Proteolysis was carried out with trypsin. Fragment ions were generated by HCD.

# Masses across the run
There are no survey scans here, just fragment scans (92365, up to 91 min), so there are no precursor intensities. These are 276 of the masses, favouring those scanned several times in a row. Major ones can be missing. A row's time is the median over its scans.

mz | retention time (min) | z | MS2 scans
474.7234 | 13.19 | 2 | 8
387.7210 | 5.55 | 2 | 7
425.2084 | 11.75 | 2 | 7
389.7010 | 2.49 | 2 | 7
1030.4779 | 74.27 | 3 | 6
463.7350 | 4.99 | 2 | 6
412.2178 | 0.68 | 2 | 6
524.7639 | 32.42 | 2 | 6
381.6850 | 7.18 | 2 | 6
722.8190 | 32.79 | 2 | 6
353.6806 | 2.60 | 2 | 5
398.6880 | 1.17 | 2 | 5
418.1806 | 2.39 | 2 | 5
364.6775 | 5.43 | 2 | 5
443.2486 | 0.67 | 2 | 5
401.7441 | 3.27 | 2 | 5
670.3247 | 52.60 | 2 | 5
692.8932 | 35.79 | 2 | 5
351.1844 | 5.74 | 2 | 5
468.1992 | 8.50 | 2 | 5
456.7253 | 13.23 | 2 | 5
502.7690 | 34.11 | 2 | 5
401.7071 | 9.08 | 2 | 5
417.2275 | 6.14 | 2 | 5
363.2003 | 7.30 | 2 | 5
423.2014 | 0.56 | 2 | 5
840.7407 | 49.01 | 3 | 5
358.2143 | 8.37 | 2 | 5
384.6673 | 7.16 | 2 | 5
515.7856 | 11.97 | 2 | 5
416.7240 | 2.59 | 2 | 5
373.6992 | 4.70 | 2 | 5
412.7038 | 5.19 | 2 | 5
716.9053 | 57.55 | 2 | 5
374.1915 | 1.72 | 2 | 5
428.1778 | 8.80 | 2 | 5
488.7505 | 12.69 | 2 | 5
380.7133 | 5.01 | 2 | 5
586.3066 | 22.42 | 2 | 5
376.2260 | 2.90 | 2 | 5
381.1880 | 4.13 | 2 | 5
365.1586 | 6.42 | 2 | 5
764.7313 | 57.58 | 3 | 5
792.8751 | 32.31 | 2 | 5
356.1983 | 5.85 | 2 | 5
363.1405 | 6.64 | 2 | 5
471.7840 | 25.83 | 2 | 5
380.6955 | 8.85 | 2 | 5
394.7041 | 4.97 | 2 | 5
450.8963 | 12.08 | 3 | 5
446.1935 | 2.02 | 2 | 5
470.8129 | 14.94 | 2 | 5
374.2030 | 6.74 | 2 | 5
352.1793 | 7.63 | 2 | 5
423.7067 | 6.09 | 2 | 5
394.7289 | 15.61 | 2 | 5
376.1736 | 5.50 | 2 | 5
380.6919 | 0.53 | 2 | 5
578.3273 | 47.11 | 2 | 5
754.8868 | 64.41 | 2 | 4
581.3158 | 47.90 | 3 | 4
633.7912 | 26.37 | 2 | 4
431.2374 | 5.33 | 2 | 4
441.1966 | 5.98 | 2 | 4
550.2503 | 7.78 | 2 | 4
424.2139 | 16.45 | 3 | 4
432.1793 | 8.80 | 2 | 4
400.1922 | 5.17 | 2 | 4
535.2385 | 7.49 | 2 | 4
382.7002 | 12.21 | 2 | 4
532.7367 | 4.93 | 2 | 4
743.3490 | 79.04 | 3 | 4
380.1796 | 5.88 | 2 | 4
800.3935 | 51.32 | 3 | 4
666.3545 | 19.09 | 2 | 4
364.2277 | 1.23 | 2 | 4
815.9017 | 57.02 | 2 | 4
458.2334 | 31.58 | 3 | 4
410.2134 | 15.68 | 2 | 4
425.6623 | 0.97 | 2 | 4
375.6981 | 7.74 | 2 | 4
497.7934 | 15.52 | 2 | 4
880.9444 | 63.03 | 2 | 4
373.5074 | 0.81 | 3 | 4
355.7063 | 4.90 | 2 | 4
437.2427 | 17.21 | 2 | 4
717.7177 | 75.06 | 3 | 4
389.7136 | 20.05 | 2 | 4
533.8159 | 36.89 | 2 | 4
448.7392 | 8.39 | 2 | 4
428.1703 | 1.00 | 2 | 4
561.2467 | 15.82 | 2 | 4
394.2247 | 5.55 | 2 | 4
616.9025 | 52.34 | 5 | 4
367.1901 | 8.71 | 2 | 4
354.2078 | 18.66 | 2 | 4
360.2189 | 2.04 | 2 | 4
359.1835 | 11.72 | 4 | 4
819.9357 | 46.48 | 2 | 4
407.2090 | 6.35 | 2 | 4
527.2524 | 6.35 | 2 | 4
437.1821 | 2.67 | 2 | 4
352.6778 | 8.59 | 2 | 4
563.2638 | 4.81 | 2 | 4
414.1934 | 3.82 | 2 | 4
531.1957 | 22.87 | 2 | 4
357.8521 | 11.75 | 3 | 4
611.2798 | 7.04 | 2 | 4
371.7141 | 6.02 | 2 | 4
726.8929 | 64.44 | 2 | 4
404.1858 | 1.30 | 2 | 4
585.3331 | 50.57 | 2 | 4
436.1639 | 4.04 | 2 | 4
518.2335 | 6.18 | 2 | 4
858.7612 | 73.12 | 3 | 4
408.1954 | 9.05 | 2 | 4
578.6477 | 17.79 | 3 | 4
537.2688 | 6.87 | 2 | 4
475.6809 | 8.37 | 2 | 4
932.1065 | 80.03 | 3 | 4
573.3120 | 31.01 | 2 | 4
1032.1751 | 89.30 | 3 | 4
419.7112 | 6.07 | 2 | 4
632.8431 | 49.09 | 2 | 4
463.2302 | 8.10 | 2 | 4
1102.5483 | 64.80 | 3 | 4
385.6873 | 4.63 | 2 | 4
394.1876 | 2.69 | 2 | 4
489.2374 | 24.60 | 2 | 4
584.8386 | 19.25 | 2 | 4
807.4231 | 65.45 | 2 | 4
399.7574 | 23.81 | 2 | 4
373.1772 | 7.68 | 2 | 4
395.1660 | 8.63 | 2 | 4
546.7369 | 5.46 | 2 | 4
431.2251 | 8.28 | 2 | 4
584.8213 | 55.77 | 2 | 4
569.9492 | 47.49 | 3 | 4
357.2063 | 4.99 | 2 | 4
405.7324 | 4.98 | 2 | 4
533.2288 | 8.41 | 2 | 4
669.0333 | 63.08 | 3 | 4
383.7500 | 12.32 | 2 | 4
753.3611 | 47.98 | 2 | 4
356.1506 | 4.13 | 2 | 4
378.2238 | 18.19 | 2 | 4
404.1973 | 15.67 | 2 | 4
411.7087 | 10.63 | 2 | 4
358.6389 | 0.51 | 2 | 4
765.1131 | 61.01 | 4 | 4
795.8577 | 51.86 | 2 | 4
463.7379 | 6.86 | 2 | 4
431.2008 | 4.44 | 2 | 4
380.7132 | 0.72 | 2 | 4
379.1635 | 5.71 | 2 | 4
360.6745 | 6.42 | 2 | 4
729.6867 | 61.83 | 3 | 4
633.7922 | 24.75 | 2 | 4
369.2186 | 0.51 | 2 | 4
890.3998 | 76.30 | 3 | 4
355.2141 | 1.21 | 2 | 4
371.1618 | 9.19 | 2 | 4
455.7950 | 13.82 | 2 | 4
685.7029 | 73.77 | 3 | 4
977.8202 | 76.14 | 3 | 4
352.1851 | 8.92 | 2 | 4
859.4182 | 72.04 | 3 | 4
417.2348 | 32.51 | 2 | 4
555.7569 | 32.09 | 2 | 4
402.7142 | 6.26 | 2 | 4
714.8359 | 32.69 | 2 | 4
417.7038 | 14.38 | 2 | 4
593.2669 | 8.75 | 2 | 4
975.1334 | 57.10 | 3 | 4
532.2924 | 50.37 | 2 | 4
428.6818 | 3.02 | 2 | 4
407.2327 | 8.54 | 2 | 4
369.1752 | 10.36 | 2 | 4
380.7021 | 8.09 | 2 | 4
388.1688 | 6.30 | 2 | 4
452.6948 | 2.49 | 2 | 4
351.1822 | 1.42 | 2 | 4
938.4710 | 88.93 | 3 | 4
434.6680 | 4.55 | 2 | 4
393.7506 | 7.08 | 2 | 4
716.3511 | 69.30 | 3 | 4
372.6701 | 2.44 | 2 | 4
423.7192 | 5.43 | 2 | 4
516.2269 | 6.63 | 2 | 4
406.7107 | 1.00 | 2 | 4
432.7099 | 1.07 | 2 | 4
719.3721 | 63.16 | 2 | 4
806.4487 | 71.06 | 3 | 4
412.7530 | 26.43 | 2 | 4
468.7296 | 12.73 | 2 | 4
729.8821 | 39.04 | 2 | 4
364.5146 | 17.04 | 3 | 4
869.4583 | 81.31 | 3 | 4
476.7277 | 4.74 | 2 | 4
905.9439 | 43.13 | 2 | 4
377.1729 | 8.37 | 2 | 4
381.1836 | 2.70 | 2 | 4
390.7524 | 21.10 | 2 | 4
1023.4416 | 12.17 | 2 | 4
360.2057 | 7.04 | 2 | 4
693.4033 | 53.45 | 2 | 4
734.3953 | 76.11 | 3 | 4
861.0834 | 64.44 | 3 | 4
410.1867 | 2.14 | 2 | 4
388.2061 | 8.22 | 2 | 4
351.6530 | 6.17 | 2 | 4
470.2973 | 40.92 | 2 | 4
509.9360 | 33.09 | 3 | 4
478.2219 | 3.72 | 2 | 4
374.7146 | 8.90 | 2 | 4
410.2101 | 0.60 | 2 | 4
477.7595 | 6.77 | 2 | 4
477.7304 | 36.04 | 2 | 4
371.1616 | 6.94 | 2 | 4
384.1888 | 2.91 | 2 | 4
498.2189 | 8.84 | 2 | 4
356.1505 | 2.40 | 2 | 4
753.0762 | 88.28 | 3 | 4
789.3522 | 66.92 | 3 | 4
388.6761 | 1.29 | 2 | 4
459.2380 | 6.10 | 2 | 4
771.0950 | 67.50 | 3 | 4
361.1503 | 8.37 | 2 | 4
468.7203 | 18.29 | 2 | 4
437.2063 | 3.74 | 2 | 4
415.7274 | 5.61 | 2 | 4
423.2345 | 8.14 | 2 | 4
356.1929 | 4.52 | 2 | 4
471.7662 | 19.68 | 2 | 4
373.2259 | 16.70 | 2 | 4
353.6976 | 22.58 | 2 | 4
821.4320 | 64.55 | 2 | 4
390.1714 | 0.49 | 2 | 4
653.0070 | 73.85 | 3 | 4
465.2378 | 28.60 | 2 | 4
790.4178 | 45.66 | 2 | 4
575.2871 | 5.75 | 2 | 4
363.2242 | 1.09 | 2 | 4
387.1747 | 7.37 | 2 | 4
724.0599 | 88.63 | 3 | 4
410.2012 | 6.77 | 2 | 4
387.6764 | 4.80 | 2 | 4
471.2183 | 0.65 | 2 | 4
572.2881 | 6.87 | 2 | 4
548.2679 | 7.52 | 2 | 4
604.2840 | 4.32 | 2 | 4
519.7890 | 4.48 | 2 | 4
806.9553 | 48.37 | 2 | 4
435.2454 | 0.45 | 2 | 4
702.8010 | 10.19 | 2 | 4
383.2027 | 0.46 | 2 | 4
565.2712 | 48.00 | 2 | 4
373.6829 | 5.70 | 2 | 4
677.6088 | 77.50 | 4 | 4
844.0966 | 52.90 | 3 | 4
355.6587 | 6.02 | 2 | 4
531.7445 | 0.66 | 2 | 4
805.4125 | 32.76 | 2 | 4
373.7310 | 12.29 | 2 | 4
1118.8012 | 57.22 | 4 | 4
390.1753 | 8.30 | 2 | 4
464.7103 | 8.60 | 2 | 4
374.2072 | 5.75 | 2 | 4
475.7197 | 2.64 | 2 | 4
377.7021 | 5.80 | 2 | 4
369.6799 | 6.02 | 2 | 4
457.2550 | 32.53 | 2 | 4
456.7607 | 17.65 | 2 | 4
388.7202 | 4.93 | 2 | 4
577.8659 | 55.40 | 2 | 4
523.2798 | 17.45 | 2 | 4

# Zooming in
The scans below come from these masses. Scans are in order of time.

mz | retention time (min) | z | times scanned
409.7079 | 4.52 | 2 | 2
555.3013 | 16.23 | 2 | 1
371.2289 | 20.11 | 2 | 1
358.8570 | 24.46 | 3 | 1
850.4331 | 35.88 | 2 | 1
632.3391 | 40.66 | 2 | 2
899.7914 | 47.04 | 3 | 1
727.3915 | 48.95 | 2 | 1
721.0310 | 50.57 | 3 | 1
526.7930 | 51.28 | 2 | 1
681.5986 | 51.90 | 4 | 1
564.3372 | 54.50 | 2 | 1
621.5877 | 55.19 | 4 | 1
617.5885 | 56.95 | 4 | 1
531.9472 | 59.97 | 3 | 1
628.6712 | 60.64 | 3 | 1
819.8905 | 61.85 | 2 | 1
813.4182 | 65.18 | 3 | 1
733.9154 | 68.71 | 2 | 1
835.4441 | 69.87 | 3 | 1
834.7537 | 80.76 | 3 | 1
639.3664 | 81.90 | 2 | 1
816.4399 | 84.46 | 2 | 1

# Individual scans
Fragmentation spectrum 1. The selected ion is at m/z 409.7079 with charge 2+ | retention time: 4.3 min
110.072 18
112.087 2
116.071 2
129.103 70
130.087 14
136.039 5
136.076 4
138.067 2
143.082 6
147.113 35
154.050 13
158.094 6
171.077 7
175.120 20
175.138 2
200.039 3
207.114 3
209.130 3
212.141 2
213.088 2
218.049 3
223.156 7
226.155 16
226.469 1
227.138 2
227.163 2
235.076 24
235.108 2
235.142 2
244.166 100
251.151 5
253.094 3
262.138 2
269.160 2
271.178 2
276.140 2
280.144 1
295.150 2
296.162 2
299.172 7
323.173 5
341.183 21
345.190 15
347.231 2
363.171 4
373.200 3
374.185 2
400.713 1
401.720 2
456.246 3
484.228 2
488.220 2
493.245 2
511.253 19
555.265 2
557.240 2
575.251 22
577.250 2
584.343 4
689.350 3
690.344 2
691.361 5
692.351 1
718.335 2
Peak assignments:
mz,ion
129.10,y1-H2O
130.09,y1-NH3
147.11,y1
171.08,b2-CH4SO
213.09,PD internal
226.16,y2-H2O
227.14,y2-NH3
235.08,b2
244.17,y2
276.14,M[Oxidation]K internal
299.17,b3-CH4SO
341.18,y3-H2O
363.17,b3
456.25,y4
488.22,M[Oxidation]KPD internal
511.25,b5-CH4SO
557.24,b5-H2O
575.25,b5
584.34,y5
Candidates, best first:
  SM[Oxidation]KPDPK [95%]

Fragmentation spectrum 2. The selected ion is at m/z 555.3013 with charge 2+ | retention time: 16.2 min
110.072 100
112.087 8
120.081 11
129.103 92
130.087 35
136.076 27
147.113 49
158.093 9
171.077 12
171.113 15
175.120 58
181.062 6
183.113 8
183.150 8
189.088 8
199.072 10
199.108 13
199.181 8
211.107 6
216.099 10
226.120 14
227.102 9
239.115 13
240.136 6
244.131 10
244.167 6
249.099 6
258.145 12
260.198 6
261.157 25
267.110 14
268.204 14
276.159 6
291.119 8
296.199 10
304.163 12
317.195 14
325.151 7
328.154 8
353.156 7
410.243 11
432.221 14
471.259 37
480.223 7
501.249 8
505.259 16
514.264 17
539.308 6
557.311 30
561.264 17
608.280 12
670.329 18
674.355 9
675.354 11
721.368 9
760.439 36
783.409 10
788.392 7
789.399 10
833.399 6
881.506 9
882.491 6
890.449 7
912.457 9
Peak assignments:
mz,ion
110.07,imm H
129.10,y1-H2O
130.09,y1-NH3
147.11,y1
239.12,a2
249.10,b2-H2O
258.15,y2-H2O
267.11,b2
276.16,y2
353.16,a3
480.22,b4
608.28,b5
721.37,b6
Candidates, best first:
  HENVQILEK [99%]

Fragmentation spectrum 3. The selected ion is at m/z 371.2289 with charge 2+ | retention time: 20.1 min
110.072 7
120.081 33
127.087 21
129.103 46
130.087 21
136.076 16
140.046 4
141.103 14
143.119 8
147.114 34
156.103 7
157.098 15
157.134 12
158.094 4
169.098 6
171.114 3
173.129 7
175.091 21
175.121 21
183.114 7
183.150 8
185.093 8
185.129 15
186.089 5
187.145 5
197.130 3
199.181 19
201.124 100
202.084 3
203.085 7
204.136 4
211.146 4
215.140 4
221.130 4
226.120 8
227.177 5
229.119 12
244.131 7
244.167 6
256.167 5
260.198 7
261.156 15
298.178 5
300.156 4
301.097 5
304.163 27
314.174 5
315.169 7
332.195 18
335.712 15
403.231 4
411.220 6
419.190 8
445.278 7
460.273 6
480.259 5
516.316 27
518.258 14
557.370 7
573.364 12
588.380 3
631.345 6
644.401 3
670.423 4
Peak assignments:
mz,ion
129.10,y1-H2O
130.09,y1-NH3
141.10,a2
147.11,y1
169.10,b2
260.20,y2
335.71,y6++
573.36,y5
Candidates, best first:
  APLEAIK [40%]
  APIEAIK [40%]
These differ only by I and L, which have the same mass.

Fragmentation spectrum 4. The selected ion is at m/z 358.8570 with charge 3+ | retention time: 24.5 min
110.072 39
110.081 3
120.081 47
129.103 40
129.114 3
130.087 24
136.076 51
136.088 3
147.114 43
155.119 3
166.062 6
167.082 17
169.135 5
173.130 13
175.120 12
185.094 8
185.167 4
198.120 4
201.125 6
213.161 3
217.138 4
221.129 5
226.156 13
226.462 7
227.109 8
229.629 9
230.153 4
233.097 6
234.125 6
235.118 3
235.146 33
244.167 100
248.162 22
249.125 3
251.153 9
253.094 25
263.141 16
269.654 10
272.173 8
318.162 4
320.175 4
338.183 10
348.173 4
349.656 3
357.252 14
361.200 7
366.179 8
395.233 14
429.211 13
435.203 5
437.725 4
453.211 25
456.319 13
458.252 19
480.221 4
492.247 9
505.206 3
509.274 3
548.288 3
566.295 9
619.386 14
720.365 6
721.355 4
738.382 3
Peak assignments:
mz,ion
110.07,imm H
120.08,imm F
129.10,y1-H2O
130.09,y1-NH3
147.11,y1
173.13,a2
198.12,y3++
201.13,b2
227.11,b4++
230.15,y2-H2O
248.16,y2
320.18,b3-H2O
338.18,b3
366.18,LHD internal
395.23,y3
429.21,y7-NH3++
435.20,b4-H2O
437.73,y7++
453.21,b4
480.22,HDLN internal
492.25,y4-NH3
509.27,y4
548.29,b5-H2O
566.30,b5
720.37,y6-NH3
Candidates, best first:
  SLHDLNFTK [99%]

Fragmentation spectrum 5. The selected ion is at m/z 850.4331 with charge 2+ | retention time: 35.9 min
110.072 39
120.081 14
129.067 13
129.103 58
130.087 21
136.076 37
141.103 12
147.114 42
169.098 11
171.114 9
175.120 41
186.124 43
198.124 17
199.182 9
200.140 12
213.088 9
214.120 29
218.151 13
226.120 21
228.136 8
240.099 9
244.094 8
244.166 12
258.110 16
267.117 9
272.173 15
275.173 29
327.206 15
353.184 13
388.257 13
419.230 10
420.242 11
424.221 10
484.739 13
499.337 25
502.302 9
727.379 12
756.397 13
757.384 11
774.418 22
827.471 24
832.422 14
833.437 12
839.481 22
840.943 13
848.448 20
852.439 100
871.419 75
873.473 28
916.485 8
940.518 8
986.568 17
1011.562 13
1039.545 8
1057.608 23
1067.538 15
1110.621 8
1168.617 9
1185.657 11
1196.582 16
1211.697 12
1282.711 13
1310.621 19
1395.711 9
Peak assignments:
mz,ion
129.07,b2
129.10,y1-H2O
130.09,y1-NH3
147.11,y1
200.14,y2-H2O
218.15,y2
240.10,b3-H2O
258.11,b3
327.21,LVN internal
419.23,y4
756.40,y7-H2O
757.38,y7-NH3
774.42,y7
873.47,y8
986.57,y9
1057.61,y10
1185.66,y11
1395.71,b13
Candidates, best first:
  AGEEQQALVNQLNSAK [99%]

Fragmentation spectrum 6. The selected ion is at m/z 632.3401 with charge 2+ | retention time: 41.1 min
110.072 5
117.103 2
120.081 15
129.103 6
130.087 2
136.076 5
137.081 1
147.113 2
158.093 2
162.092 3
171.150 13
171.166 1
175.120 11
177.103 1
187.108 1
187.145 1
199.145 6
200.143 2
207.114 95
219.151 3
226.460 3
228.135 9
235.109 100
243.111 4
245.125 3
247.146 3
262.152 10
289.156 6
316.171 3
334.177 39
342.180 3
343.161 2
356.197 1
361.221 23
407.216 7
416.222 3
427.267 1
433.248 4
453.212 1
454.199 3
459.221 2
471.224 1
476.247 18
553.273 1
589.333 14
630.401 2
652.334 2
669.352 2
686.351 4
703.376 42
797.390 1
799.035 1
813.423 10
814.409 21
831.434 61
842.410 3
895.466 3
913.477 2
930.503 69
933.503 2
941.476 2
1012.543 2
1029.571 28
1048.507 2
Peak assignments:
mz,ion
120.08,imm F
158.09,y1-NH3
171.15,VV-CO internal
175.12,y1
187.11,VS internal
199.15,VV internal
207.11,a2
219.15,FV-CO internal
228.14,VQ internal
235.11,b2
243.11,QN internal
245.13,y2-NH3
247.15,FV internal
262.15,y2
316.17,b3-H2O
334.18,b3
342.18,VQN internal
343.16,NID internal
356.20,QNI internal
361.22,y3
407.22,y7-H2O++
416.22,y7++
433.25,b4
459.22,y4-NH3
471.22,QNID internal
476.25,y4
589.33,y5
686.35,y6-NH3
703.38,y6
813.42,y7-H2O
814.41,y7-NH3
831.43,y7
913.48,y8-NH3
930.50,y8
1012.54,y9-NH3
1029.57,y9
Candidates, best first:
  SFVVQNIDVSR [99%]

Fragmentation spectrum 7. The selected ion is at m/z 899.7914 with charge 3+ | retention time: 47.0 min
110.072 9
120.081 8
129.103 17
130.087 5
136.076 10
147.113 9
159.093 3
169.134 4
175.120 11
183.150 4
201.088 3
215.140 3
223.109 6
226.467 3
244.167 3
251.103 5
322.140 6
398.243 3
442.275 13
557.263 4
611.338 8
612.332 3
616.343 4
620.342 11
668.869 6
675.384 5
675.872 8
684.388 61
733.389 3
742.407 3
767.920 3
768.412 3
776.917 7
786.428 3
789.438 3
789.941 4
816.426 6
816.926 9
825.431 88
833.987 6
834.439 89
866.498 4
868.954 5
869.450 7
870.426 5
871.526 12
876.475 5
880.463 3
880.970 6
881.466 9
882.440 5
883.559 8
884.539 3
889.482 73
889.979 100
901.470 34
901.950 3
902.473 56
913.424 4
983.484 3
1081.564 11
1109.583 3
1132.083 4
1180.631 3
Peak assignments:
mz,ion
129.10,y1-H2O
130.09,y1-NH3
136.08,imm Y
147.11,y1
223.11,a2
251.10,b2
322.14,b3
816.43,y23+++
901.95,y17++
983.48,y18++
1081.56,y20++
1132.08,y21++
Candidates, best first:
  SYALTPVYEAATRPVEESPSVTTTK [55%]

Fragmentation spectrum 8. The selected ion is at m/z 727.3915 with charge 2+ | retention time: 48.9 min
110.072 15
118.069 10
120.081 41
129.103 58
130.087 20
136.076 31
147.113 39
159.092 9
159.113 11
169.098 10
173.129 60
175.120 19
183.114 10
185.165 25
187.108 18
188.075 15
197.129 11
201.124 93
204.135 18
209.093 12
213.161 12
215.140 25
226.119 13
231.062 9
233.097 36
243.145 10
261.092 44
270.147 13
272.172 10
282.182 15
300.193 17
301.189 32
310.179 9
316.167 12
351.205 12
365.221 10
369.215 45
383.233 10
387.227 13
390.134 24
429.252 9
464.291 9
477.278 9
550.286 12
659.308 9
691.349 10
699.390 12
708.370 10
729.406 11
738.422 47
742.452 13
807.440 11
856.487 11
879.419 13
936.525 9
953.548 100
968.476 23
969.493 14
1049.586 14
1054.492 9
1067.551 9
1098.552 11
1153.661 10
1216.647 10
Peak assignments:
mz,ion
120.08,imm F
129.10,y1-H2O
130.09,y1-NH3
147.11,y1
187.11,y2-NH3
204.14,y2
226.12,b2-NH3
243.15,b2
351.21,y3
464.29,y4
1098.55,y10
Candidates, best first:
  NKLEGDVSFLFGK [98%]
Probable co-eluting peptide: TVVSIPNGPSALAVK (2+), giving b2 201.12, b3 300.19, b4 387.23, y8 742.45, y9 856.49, y10 953.55, y12 1153.66

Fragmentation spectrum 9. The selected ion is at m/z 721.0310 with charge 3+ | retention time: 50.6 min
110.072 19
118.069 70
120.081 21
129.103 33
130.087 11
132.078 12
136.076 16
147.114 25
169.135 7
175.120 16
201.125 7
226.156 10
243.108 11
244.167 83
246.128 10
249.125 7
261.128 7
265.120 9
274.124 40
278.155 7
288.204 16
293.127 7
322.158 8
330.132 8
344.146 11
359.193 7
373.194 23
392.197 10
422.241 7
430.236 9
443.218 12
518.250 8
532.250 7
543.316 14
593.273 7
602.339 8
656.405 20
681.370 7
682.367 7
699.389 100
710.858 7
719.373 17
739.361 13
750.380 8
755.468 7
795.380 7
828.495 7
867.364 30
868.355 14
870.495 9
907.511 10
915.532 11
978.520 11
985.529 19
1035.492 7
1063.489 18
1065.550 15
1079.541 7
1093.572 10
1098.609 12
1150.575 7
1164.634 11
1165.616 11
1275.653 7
Peak assignments:
mz,ion
110.07,imm H
129.10,y1-H2O
130.09,y1-NH3
147.11,y1
226.16,y2-H2O
243.11,b2
244.17,y2
330.13,DDV internal
344.15,LDD internal
359.19,y3
430.24,y4
443.22,VLDD internal
532.25,b10++
543.32,y5
656.41,y6
755.47,y7
867.36,b8
870.50,y8
985.53,y9
1035.49,a10
1063.49,b10
1098.61,y10
Candidates, best first:
  NQEVHSN[Deamidated]GPVLDDVLLADPK [90%]

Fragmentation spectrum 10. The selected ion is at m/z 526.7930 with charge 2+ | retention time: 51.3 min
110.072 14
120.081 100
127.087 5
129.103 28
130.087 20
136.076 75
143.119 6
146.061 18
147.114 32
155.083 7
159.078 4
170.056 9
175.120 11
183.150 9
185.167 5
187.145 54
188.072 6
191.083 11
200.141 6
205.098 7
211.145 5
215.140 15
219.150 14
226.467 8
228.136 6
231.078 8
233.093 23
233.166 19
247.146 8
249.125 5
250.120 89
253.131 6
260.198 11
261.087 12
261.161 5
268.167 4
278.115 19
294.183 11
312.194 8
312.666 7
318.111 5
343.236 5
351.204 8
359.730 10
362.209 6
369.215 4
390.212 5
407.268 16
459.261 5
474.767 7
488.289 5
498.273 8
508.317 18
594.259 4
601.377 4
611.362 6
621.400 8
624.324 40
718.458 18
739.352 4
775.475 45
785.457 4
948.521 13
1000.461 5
Peak assignments:
mz,ion
120.08,imm F
127.09,GP-CO internal
129.10,y1-H2O
130.09,y1-NH3
136.08,imm Y
147.11,y1
155.08,GP internal
183.15,PL-CO internal
211.15,PL internal
233.17,FL-CO internal
249.13,TF internal
250.12,a2
260.20,y2
261.09,b2-NH3
261.16,FL internal
268.17,GPL internal
278.12,b2
294.18,PLT-H2O internal
312.19,PLT internal
318.11,b3-NH3
359.73,y6++
369.22,GPLT internal
407.27,y3
459.26,PLTF internal
508.32,y4
621.40,y5
718.46,y6
775.48,y7
Candidates, best first:
  NYGPLTFLK [99%]
Probable co-eluting peptide: TLFVINFDPHNTR (3+), giving y1 175.12, b2 215.14, b3 362.21, y3 390.21, y5 624.32, y6 739.35, y8 1000.46

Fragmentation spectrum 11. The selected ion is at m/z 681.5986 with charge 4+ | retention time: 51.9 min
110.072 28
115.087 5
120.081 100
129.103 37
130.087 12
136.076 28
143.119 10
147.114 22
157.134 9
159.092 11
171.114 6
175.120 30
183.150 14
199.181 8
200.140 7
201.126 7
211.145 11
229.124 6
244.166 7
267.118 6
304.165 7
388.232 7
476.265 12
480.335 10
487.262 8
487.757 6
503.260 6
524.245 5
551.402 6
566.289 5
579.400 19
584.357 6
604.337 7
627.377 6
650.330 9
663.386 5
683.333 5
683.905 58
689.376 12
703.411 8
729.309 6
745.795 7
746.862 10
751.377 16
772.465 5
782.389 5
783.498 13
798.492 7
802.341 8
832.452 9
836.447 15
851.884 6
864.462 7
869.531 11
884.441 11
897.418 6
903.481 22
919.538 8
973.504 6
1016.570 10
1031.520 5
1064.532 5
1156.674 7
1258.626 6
Peak assignments:
mz,ion
110.07,imm H
120.08,imm F
175.12,y1
304.17,VFG internal
388.23,y3
480.34,b4
503.26,y4
551.40,a5
579.40,b5
650.33,y5
751.38,y6
782.39,y14++
783.50,b7
864.46,y7
897.42,y16++
1064.53,y9
1258.63,y11
Candidates, best first:
  RPLLVFGFDDAPHGHAEITFDNVR [99%]

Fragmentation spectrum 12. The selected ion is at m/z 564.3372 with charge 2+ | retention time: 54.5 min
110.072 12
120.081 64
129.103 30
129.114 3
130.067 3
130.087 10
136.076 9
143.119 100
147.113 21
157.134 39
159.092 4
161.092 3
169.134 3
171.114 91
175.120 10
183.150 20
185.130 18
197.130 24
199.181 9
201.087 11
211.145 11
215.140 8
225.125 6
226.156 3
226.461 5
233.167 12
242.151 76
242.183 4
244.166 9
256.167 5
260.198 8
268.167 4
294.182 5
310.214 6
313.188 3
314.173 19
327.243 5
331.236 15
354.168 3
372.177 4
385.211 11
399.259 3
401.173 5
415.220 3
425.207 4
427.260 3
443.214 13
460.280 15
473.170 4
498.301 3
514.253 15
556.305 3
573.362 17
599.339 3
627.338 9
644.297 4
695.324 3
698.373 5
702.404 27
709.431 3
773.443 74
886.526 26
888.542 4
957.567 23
Peak assignments:
mz,ion
129.10,y1-H2O
130.09,y1-NH3
143.12,a2
147.11,y1
157.13,LA-CO internal
171.11,b2
185.13,LA internal
201.09,AE internal
242.15,b3
256.17,ALA internal
260.20,y2
314.17,LAE internal
331.24,y3
354.17,EIE-H2O internal
372.18,EIE internal
385.21,ALAE internal
427.26,LAEI internal
443.21,AEIE internal
460.28,y4
573.36,y5
702.40,y6
773.44,y7
886.53,y8
957.57,y9
Candidates, best first:
  GLALAEIEALK [50%]
  GLALAELEALK [50%]
These differ only by I and L, which have the same mass.

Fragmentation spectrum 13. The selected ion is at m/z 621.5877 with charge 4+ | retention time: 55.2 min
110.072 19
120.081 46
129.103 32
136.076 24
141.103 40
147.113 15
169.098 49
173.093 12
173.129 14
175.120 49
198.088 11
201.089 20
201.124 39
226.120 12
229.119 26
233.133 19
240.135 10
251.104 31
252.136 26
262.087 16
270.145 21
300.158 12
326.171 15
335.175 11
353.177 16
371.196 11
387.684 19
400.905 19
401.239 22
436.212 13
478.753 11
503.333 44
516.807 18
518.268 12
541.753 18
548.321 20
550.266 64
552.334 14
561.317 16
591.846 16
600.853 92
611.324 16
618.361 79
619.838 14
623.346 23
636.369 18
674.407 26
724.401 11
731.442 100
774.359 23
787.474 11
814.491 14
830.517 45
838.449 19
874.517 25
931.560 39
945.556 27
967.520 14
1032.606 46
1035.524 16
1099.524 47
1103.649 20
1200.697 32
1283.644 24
Peak assignments:
mz,ion
141.10,AP-CO internal
169.10,AP internal
173.09,AT internal
173.13,TV-CO internal
175.12,y1
198.09,b2-CH4SO
201.12,TV internal
229.12,LD internal
240.14,APA internal
252.14,PAT-H2O internal
262.09,b2
270.15,PAT internal
300.16,DIA internal
326.17,PLD internal
371.20,PATT internal
387.68,b6++
400.91,y11+++
401.24,y11+++ isotope
436.21,b7++
503.33,y4
516.81,y9++
541.75,b9-NH3++
550.27,b9++
552.33,y10++
591.85,y11-H2O++
600.85,y11++
618.36,y5
636.37,y12++
731.44,y6
774.36,b6
830.52,y7
931.56,y8
1032.61,y9
1035.52,b9-CH4SO
1099.52,b9
1103.65,y10
1200.70,y11
1283.64,b11
Candidates, best first:
  M[Oxidation]NNLREPLDIAPATTVLDSLKR [99%]

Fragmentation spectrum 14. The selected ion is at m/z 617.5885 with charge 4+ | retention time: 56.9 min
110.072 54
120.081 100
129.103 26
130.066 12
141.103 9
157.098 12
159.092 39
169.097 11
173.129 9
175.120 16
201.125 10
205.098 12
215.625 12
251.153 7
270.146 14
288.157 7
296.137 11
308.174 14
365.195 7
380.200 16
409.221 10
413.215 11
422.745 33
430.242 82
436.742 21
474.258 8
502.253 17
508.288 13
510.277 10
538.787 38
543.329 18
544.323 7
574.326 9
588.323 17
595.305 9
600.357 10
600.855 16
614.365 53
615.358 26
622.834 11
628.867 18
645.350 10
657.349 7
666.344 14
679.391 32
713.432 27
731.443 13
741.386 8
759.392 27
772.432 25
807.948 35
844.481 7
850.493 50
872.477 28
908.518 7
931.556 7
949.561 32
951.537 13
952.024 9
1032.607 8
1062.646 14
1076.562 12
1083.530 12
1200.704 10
Against scan 13, the neutral mass is about 16.00 Da lighter. The peaks in common include scan 13's y1, y6, y8, y9, y11 and y11++. Shifted by that mass: scan 13's b9 to 1083.53.
Peak assignments:
mz,ion
175.12,y1
600.86,y11++
713.43,y6-H2O
731.44,y6
931.56,y8
1032.61,y9
1083.53,b9
1200.70,y11
Candidates, best first:
  MNNLREPLDIAPATTVLDSLKR [90%]

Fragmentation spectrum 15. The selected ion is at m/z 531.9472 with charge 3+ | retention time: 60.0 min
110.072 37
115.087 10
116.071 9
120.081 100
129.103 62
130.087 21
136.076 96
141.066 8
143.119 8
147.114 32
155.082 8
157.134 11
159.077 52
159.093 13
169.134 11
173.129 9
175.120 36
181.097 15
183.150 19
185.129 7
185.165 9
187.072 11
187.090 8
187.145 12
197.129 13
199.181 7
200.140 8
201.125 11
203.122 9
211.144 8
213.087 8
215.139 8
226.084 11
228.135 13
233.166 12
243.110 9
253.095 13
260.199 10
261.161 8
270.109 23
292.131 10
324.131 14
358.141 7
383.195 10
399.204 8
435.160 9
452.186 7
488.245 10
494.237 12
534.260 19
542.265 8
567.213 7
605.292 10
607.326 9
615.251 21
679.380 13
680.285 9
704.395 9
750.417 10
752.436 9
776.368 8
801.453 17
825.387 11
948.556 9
Peak assignments:
mz,ion
110.07,imm H
129.10,y1-H2O
130.09,y1-NH3
147.11,y1
159.08,a2
187.07,b2
226.08,b3-H2O
260.20,y2
324.13,ADH internal
542.27,PMELA internal
567.21,b6
704.40,y6
801.45,y7
Candidates, best first:
  DAGADHLIPMELALK [90%]

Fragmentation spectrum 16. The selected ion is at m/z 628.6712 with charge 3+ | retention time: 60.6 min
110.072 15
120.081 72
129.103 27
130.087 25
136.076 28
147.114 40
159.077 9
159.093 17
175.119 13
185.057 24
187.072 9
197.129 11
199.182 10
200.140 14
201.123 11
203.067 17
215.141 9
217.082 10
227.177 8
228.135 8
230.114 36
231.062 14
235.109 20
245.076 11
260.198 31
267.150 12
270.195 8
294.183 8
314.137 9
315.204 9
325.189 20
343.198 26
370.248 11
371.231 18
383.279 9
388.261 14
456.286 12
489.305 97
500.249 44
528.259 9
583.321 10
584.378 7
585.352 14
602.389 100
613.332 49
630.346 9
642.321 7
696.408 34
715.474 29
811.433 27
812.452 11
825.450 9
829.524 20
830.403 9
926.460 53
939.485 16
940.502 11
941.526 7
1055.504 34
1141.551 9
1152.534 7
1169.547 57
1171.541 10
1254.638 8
Peak assignments:
mz,ion
129.10,y1-H2O
130.09,y1-NH3
147.11,y1
197.13,LT-H2O internal
199.18,LL-CO internal
200.14,NL-CO internal
203.07,a2
215.14,LT internal
217.08,TD internal
227.18,LL internal
228.14,NL internal
230.11,TQ internal
231.06,b2
245.08,DE internal
260.20,y2
270.20,LR internal
314.14,PTD internal
325.19,LTQ-H2O internal
343.20,LTQ internal
370.25,y3-H2O
371.23,y3-NH3
383.28,LRL internal
388.26,y3
456.29,LLTQ internal
489.31,y4
500.25,b4
528.26,b9++
584.38,y5-H2O
602.39,y5
613.33,b5
715.47,y6
811.43,b7
829.52,y7
926.46,b8
941.53,y8-NH3
1055.50,b9
1141.55,a10
1169.55,b10
Candidates, best first:
  DDLRLPTDENLLTQIK [99%]

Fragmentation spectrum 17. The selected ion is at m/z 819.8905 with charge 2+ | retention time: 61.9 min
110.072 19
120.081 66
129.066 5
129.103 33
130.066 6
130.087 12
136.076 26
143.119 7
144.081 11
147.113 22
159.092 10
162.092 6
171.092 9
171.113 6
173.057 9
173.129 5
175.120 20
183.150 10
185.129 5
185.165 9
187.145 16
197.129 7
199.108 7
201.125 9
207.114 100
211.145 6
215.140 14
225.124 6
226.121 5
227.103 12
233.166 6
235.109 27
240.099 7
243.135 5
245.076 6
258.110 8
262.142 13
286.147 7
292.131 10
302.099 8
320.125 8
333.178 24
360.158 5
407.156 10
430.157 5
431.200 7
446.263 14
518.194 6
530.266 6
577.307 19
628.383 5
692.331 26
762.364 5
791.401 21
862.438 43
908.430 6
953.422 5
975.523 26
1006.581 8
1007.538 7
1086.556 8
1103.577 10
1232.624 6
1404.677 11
Peak assignments:
mz,ion
120.08,imm F
129.10,y1-H2O
130.09,y1-NH3
143.12,AV-CO internal
147.11,y1
171.11,AV internal
173.06,GD internal
185.13,LA internal
207.11,a2
235.11,b2
240.10,EQ-H2O internal
245.08,DE internal
258.11,EQ internal
262.14,y2
292.13,b3
302.10,GDE internal
320.13,FGD internal
333.18,y3
360.16,DML internal
407.16,b4
430.16,GDEQ internal
431.20,DMLA internal
446.26,y4
518.19,b5-H2O
577.31,y5
692.33,y6
791.40,y7
862.44,y8
975.52,y9
1086.56,y10-NH3
1103.58,y10
1232.62,y11
1404.68,y13
Candidates, best first:
  SFGDEQLAVDMLADK [99%]

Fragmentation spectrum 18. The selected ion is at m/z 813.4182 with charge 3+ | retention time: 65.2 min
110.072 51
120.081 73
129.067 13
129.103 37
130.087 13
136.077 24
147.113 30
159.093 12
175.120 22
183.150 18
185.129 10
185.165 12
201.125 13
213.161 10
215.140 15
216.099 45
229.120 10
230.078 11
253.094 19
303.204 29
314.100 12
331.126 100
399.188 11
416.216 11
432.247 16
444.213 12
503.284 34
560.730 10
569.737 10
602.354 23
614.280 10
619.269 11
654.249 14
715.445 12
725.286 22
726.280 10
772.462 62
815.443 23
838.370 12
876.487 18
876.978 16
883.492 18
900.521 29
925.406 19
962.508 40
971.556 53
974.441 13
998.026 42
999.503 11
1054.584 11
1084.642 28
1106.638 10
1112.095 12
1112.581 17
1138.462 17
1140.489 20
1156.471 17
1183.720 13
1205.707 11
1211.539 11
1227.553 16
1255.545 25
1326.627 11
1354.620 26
Peak assignments:
mz,ion
129.07,AG internal
129.10,y1-H2O
130.09,y1-NH3
147.11,y1
185.13,LA internal
185.17,VL-CO internal
201.13,DL-CO internal
213.16,VL internal
216.10,b2
229.12,DL internal
230.08,ND internal
303.20,y3
314.10,b3-NH3
331.13,b3
416.22,a4
432.25,y4
444.21,b4
503.28,y5
602.35,y6
715.45,y7
772.46,y8
883.49,y9-NH3
900.52,y9
962.51,y20++
971.56,y10
998.03,y21++
1084.64,y11
1138.46,b12-H2O
1156.47,b12
1183.72,y12
1227.55,a13
1255.55,b13
1326.63,a14
1354.62,b14
Candidates, best first:
  TNDLAGDGTTTSVVLAQGLVAEGVK with a sodium ion in place of a proton (+21.982 Da) (unlocalised) [90%]

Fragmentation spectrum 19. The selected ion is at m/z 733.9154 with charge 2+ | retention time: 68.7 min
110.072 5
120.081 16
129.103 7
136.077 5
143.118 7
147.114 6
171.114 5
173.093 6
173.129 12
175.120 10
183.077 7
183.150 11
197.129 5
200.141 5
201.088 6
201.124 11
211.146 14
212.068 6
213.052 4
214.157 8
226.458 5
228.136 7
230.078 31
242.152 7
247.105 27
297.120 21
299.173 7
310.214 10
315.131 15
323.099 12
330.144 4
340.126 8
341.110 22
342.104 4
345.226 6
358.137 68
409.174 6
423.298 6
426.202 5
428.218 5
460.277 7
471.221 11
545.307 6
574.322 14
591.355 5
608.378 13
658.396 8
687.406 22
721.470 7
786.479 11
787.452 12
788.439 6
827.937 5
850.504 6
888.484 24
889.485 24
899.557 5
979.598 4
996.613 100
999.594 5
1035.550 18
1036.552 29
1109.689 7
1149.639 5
Peak assignments:
mz,ion
129.10,y1-H2O
147.11,y1
183.15,LP-CO internal
200.14,LN-CO internal
211.15,LP internal
212.07,b2-H2O
213.05,b2-NH3
214.16,QL-CO internal
228.14,LN internal
230.08,b2
242.15,QL internal
299.17,LNA internal
310.21,PLV internal
330.14,a3
340.13,b3-H2O
341.11,b3-NH3
358.14,b3
423.30,LPLV internal
428.22,NALE internal
460.28,y4
471.22,b4
574.32,y5
608.38,PLVLNA internal
687.41,y6
786.48,y7
899.56,y8
996.61,y9
1109.69,y10
Candidates, best first:
  DNQLPLVLNALEK [99%]

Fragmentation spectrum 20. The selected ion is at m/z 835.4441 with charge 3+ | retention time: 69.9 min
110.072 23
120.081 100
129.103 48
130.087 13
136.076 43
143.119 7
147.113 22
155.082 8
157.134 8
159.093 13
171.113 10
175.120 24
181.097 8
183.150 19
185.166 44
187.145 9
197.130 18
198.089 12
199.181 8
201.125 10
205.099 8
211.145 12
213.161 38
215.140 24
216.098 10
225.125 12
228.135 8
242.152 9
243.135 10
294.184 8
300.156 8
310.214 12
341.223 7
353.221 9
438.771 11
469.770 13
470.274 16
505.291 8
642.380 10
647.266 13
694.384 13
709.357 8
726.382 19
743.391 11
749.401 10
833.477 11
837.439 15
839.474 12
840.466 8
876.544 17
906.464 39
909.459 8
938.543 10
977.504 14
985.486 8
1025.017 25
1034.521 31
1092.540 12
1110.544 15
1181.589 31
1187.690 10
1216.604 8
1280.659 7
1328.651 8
Peak assignments:
mz,ion
120.08,imm F
129.10,y1-H2O
130.09,y1-NH3
136.08,imm Y
143.12,VA-CO internal
147.11,y1
171.11,VA internal
185.17,a2
198.09,AGS-H2O internal
205.10,FG internal
213.16,b2
215.14,IE-CO internal
216.10,AGS internal
225.13,IE-H2O internal
228.14,VAG internal
243.14,IE internal
341.22,LVAG internal
694.38,y6
709.36,b8-NH3
726.38,b8
839.47,b9
906.46,y8
938.54,b10
977.50,y9
1034.52,y10
1181.59,y11
1280.66,y12
Candidates, best first:
  VIEAGANALVAGSAVFGAPDYAEAIK [90%]

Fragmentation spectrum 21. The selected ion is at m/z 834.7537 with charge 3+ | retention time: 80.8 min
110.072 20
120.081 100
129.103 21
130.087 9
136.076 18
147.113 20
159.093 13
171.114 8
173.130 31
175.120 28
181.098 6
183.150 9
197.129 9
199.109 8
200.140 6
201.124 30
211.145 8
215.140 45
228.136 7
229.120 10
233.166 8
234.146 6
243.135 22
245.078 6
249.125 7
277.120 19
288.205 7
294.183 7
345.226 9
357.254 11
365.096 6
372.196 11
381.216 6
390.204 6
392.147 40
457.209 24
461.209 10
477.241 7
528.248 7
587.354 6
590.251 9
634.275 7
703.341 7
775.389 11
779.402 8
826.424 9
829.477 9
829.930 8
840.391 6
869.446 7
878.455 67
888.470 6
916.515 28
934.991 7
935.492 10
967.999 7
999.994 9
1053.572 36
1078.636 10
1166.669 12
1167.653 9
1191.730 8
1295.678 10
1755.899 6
Peak assignments:
mz,ion
110.07,imm H
120.08,imm F
171.11,GL internal
173.13,SL-CO internal
175.12,y1
181.10,PT-H2O internal
183.15,IP-CO internal
199.11,PT internal
201.12,SL internal
211.15,IP internal
215.14,a2
229.12,DI internal
243.14,b2
245.08,ED internal
249.13,TF internal
277.12,FE internal
288.21,y2
294.18,y5++
345.23,y3
372.20,b3-H2O
390.20,b3
392.15,FED internal
461.21,PTFD internal
587.35,y5
590.25,PTFDE internal
634.28,b5
779.40,y13++
829.48,y7
829.93,y14++
869.45,y15-H2O++
878.46,y15++
916.52,y8
934.99,y16++
935.49,y16++ isotope
1053.57,y9
1166.67,y10
1755.90,y15
Candidates, best first:
  ELFEDIPTFDELHSLELEGLR [99%]

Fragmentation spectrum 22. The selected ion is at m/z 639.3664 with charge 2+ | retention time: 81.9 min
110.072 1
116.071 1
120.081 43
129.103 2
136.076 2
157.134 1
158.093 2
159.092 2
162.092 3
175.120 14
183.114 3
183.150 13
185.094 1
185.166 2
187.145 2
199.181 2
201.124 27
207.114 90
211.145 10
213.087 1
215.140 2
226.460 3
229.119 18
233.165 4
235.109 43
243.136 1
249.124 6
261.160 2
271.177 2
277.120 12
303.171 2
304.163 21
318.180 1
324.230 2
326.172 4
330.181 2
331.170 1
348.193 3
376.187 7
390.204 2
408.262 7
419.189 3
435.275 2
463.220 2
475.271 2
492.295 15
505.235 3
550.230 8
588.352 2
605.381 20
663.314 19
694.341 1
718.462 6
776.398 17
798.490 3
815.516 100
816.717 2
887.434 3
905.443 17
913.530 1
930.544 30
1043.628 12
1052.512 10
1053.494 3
Peak assignments:
mz,ion
120.08,imm F
158.09,y1-NH3
175.12,y1
183.15,PI-CO internal
185.09,DP-CO internal
201.12,ID-CO internal
207.11,a2
211.15,PI internal
213.09,DP internal
229.12,ID internal
233.17,FI-CO internal
235.11,b2
261.16,FI internal
271.18,y2-NH3
318.18,IGF internal
324.23,PII internal
326.17,IDP internal
330.18,b3-H2O
348.19,b3
376.19,FID internal
408.26,y7++
435.28,y3
463.22,b4
475.27,y4-NH3
492.30,y4
588.35,y5-NH3
605.38,y5
718.46,y6
798.49,y7-NH3
815.52,y7
930.54,y8
1043.63,y9
Candidates, best first:
  SFIDPIIGFLR [99%]

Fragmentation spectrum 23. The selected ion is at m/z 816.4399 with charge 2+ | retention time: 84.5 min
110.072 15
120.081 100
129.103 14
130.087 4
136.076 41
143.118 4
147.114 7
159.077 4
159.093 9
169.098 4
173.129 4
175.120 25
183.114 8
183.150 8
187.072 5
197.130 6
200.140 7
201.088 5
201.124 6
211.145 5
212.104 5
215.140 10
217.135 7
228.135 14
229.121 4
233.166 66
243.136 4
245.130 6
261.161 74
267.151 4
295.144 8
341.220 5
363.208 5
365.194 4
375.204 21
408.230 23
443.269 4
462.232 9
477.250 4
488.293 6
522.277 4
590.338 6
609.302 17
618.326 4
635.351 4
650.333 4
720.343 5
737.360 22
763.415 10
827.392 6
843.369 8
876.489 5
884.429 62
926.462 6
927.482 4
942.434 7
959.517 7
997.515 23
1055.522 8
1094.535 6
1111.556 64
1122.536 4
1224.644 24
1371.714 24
Peak assignments:
mz,ion
120.08,imm F
159.08,SA internal
175.12,y1
200.14,IN-CO internal
201.09,AE internal
228.14,IN internal
233.17,a2
261.16,b2
267.15,FF-CO internal
295.14,FF internal
341.22,INL internal
375.20,y3
408.23,b3
462.23,y4
522.28,FFIN internal
609.30,y5
618.33,b5-NH3
737.36,y6
884.43,y7
997.52,y8
1094.54,y9-NH3
1111.56,y9
1224.64,y10
1371.71,y11
Candidates, best first:
  LFFINLFQFSAER [90%]

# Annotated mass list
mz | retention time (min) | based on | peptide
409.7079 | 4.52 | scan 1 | SM[Oxidation]KPDPK
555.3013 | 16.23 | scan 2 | HENVQILEK
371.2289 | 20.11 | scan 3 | APLEAIK (I or L uncertain)
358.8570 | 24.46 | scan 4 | SLHDLNFTK
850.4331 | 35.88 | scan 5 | AGEEQQALVNQLNSAK
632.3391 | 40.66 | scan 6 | SFVVQNIDVSR
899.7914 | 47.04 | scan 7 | SYALTPVYEAATRPVEESPSVTTTK (uncertain)
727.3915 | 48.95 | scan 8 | NKLEGDVSFLFGK
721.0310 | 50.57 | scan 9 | NQEVHSN[Deamidated]GPVLDDVLLADPK
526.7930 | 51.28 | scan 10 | NYGPLTFLK
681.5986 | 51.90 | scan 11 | RPLLVFGFDDAPHGHAEITFDNVR
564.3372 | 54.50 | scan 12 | GLALAEIEALK (I or L uncertain)
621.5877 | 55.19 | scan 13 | M[Oxidation]NNLREPLDIAPATTVLDSLKR
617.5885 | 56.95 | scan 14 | MNNLREPLDIAPATTVLDSLKR
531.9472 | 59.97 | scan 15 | DAGADHLIPMELALK
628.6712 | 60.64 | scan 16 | DDLRLPTDENLLTQIK
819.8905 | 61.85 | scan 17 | SFGDEQLAVDMLADK
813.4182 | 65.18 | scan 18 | TNDLAGDGTTTSVVLAQGLVAEGVK with a sodium ion in place of a proton (+21.982 Da) (unlocalised)
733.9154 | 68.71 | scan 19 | DNQLPLVLNALEK
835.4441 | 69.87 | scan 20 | VIEAGANALVAGSAVFGAPDYAEAIK
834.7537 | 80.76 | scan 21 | ELFEDIPTFDELHSLELEGLR
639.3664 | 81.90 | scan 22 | SFIDPIIGFLR
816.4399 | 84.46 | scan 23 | LFFINLFQFSAER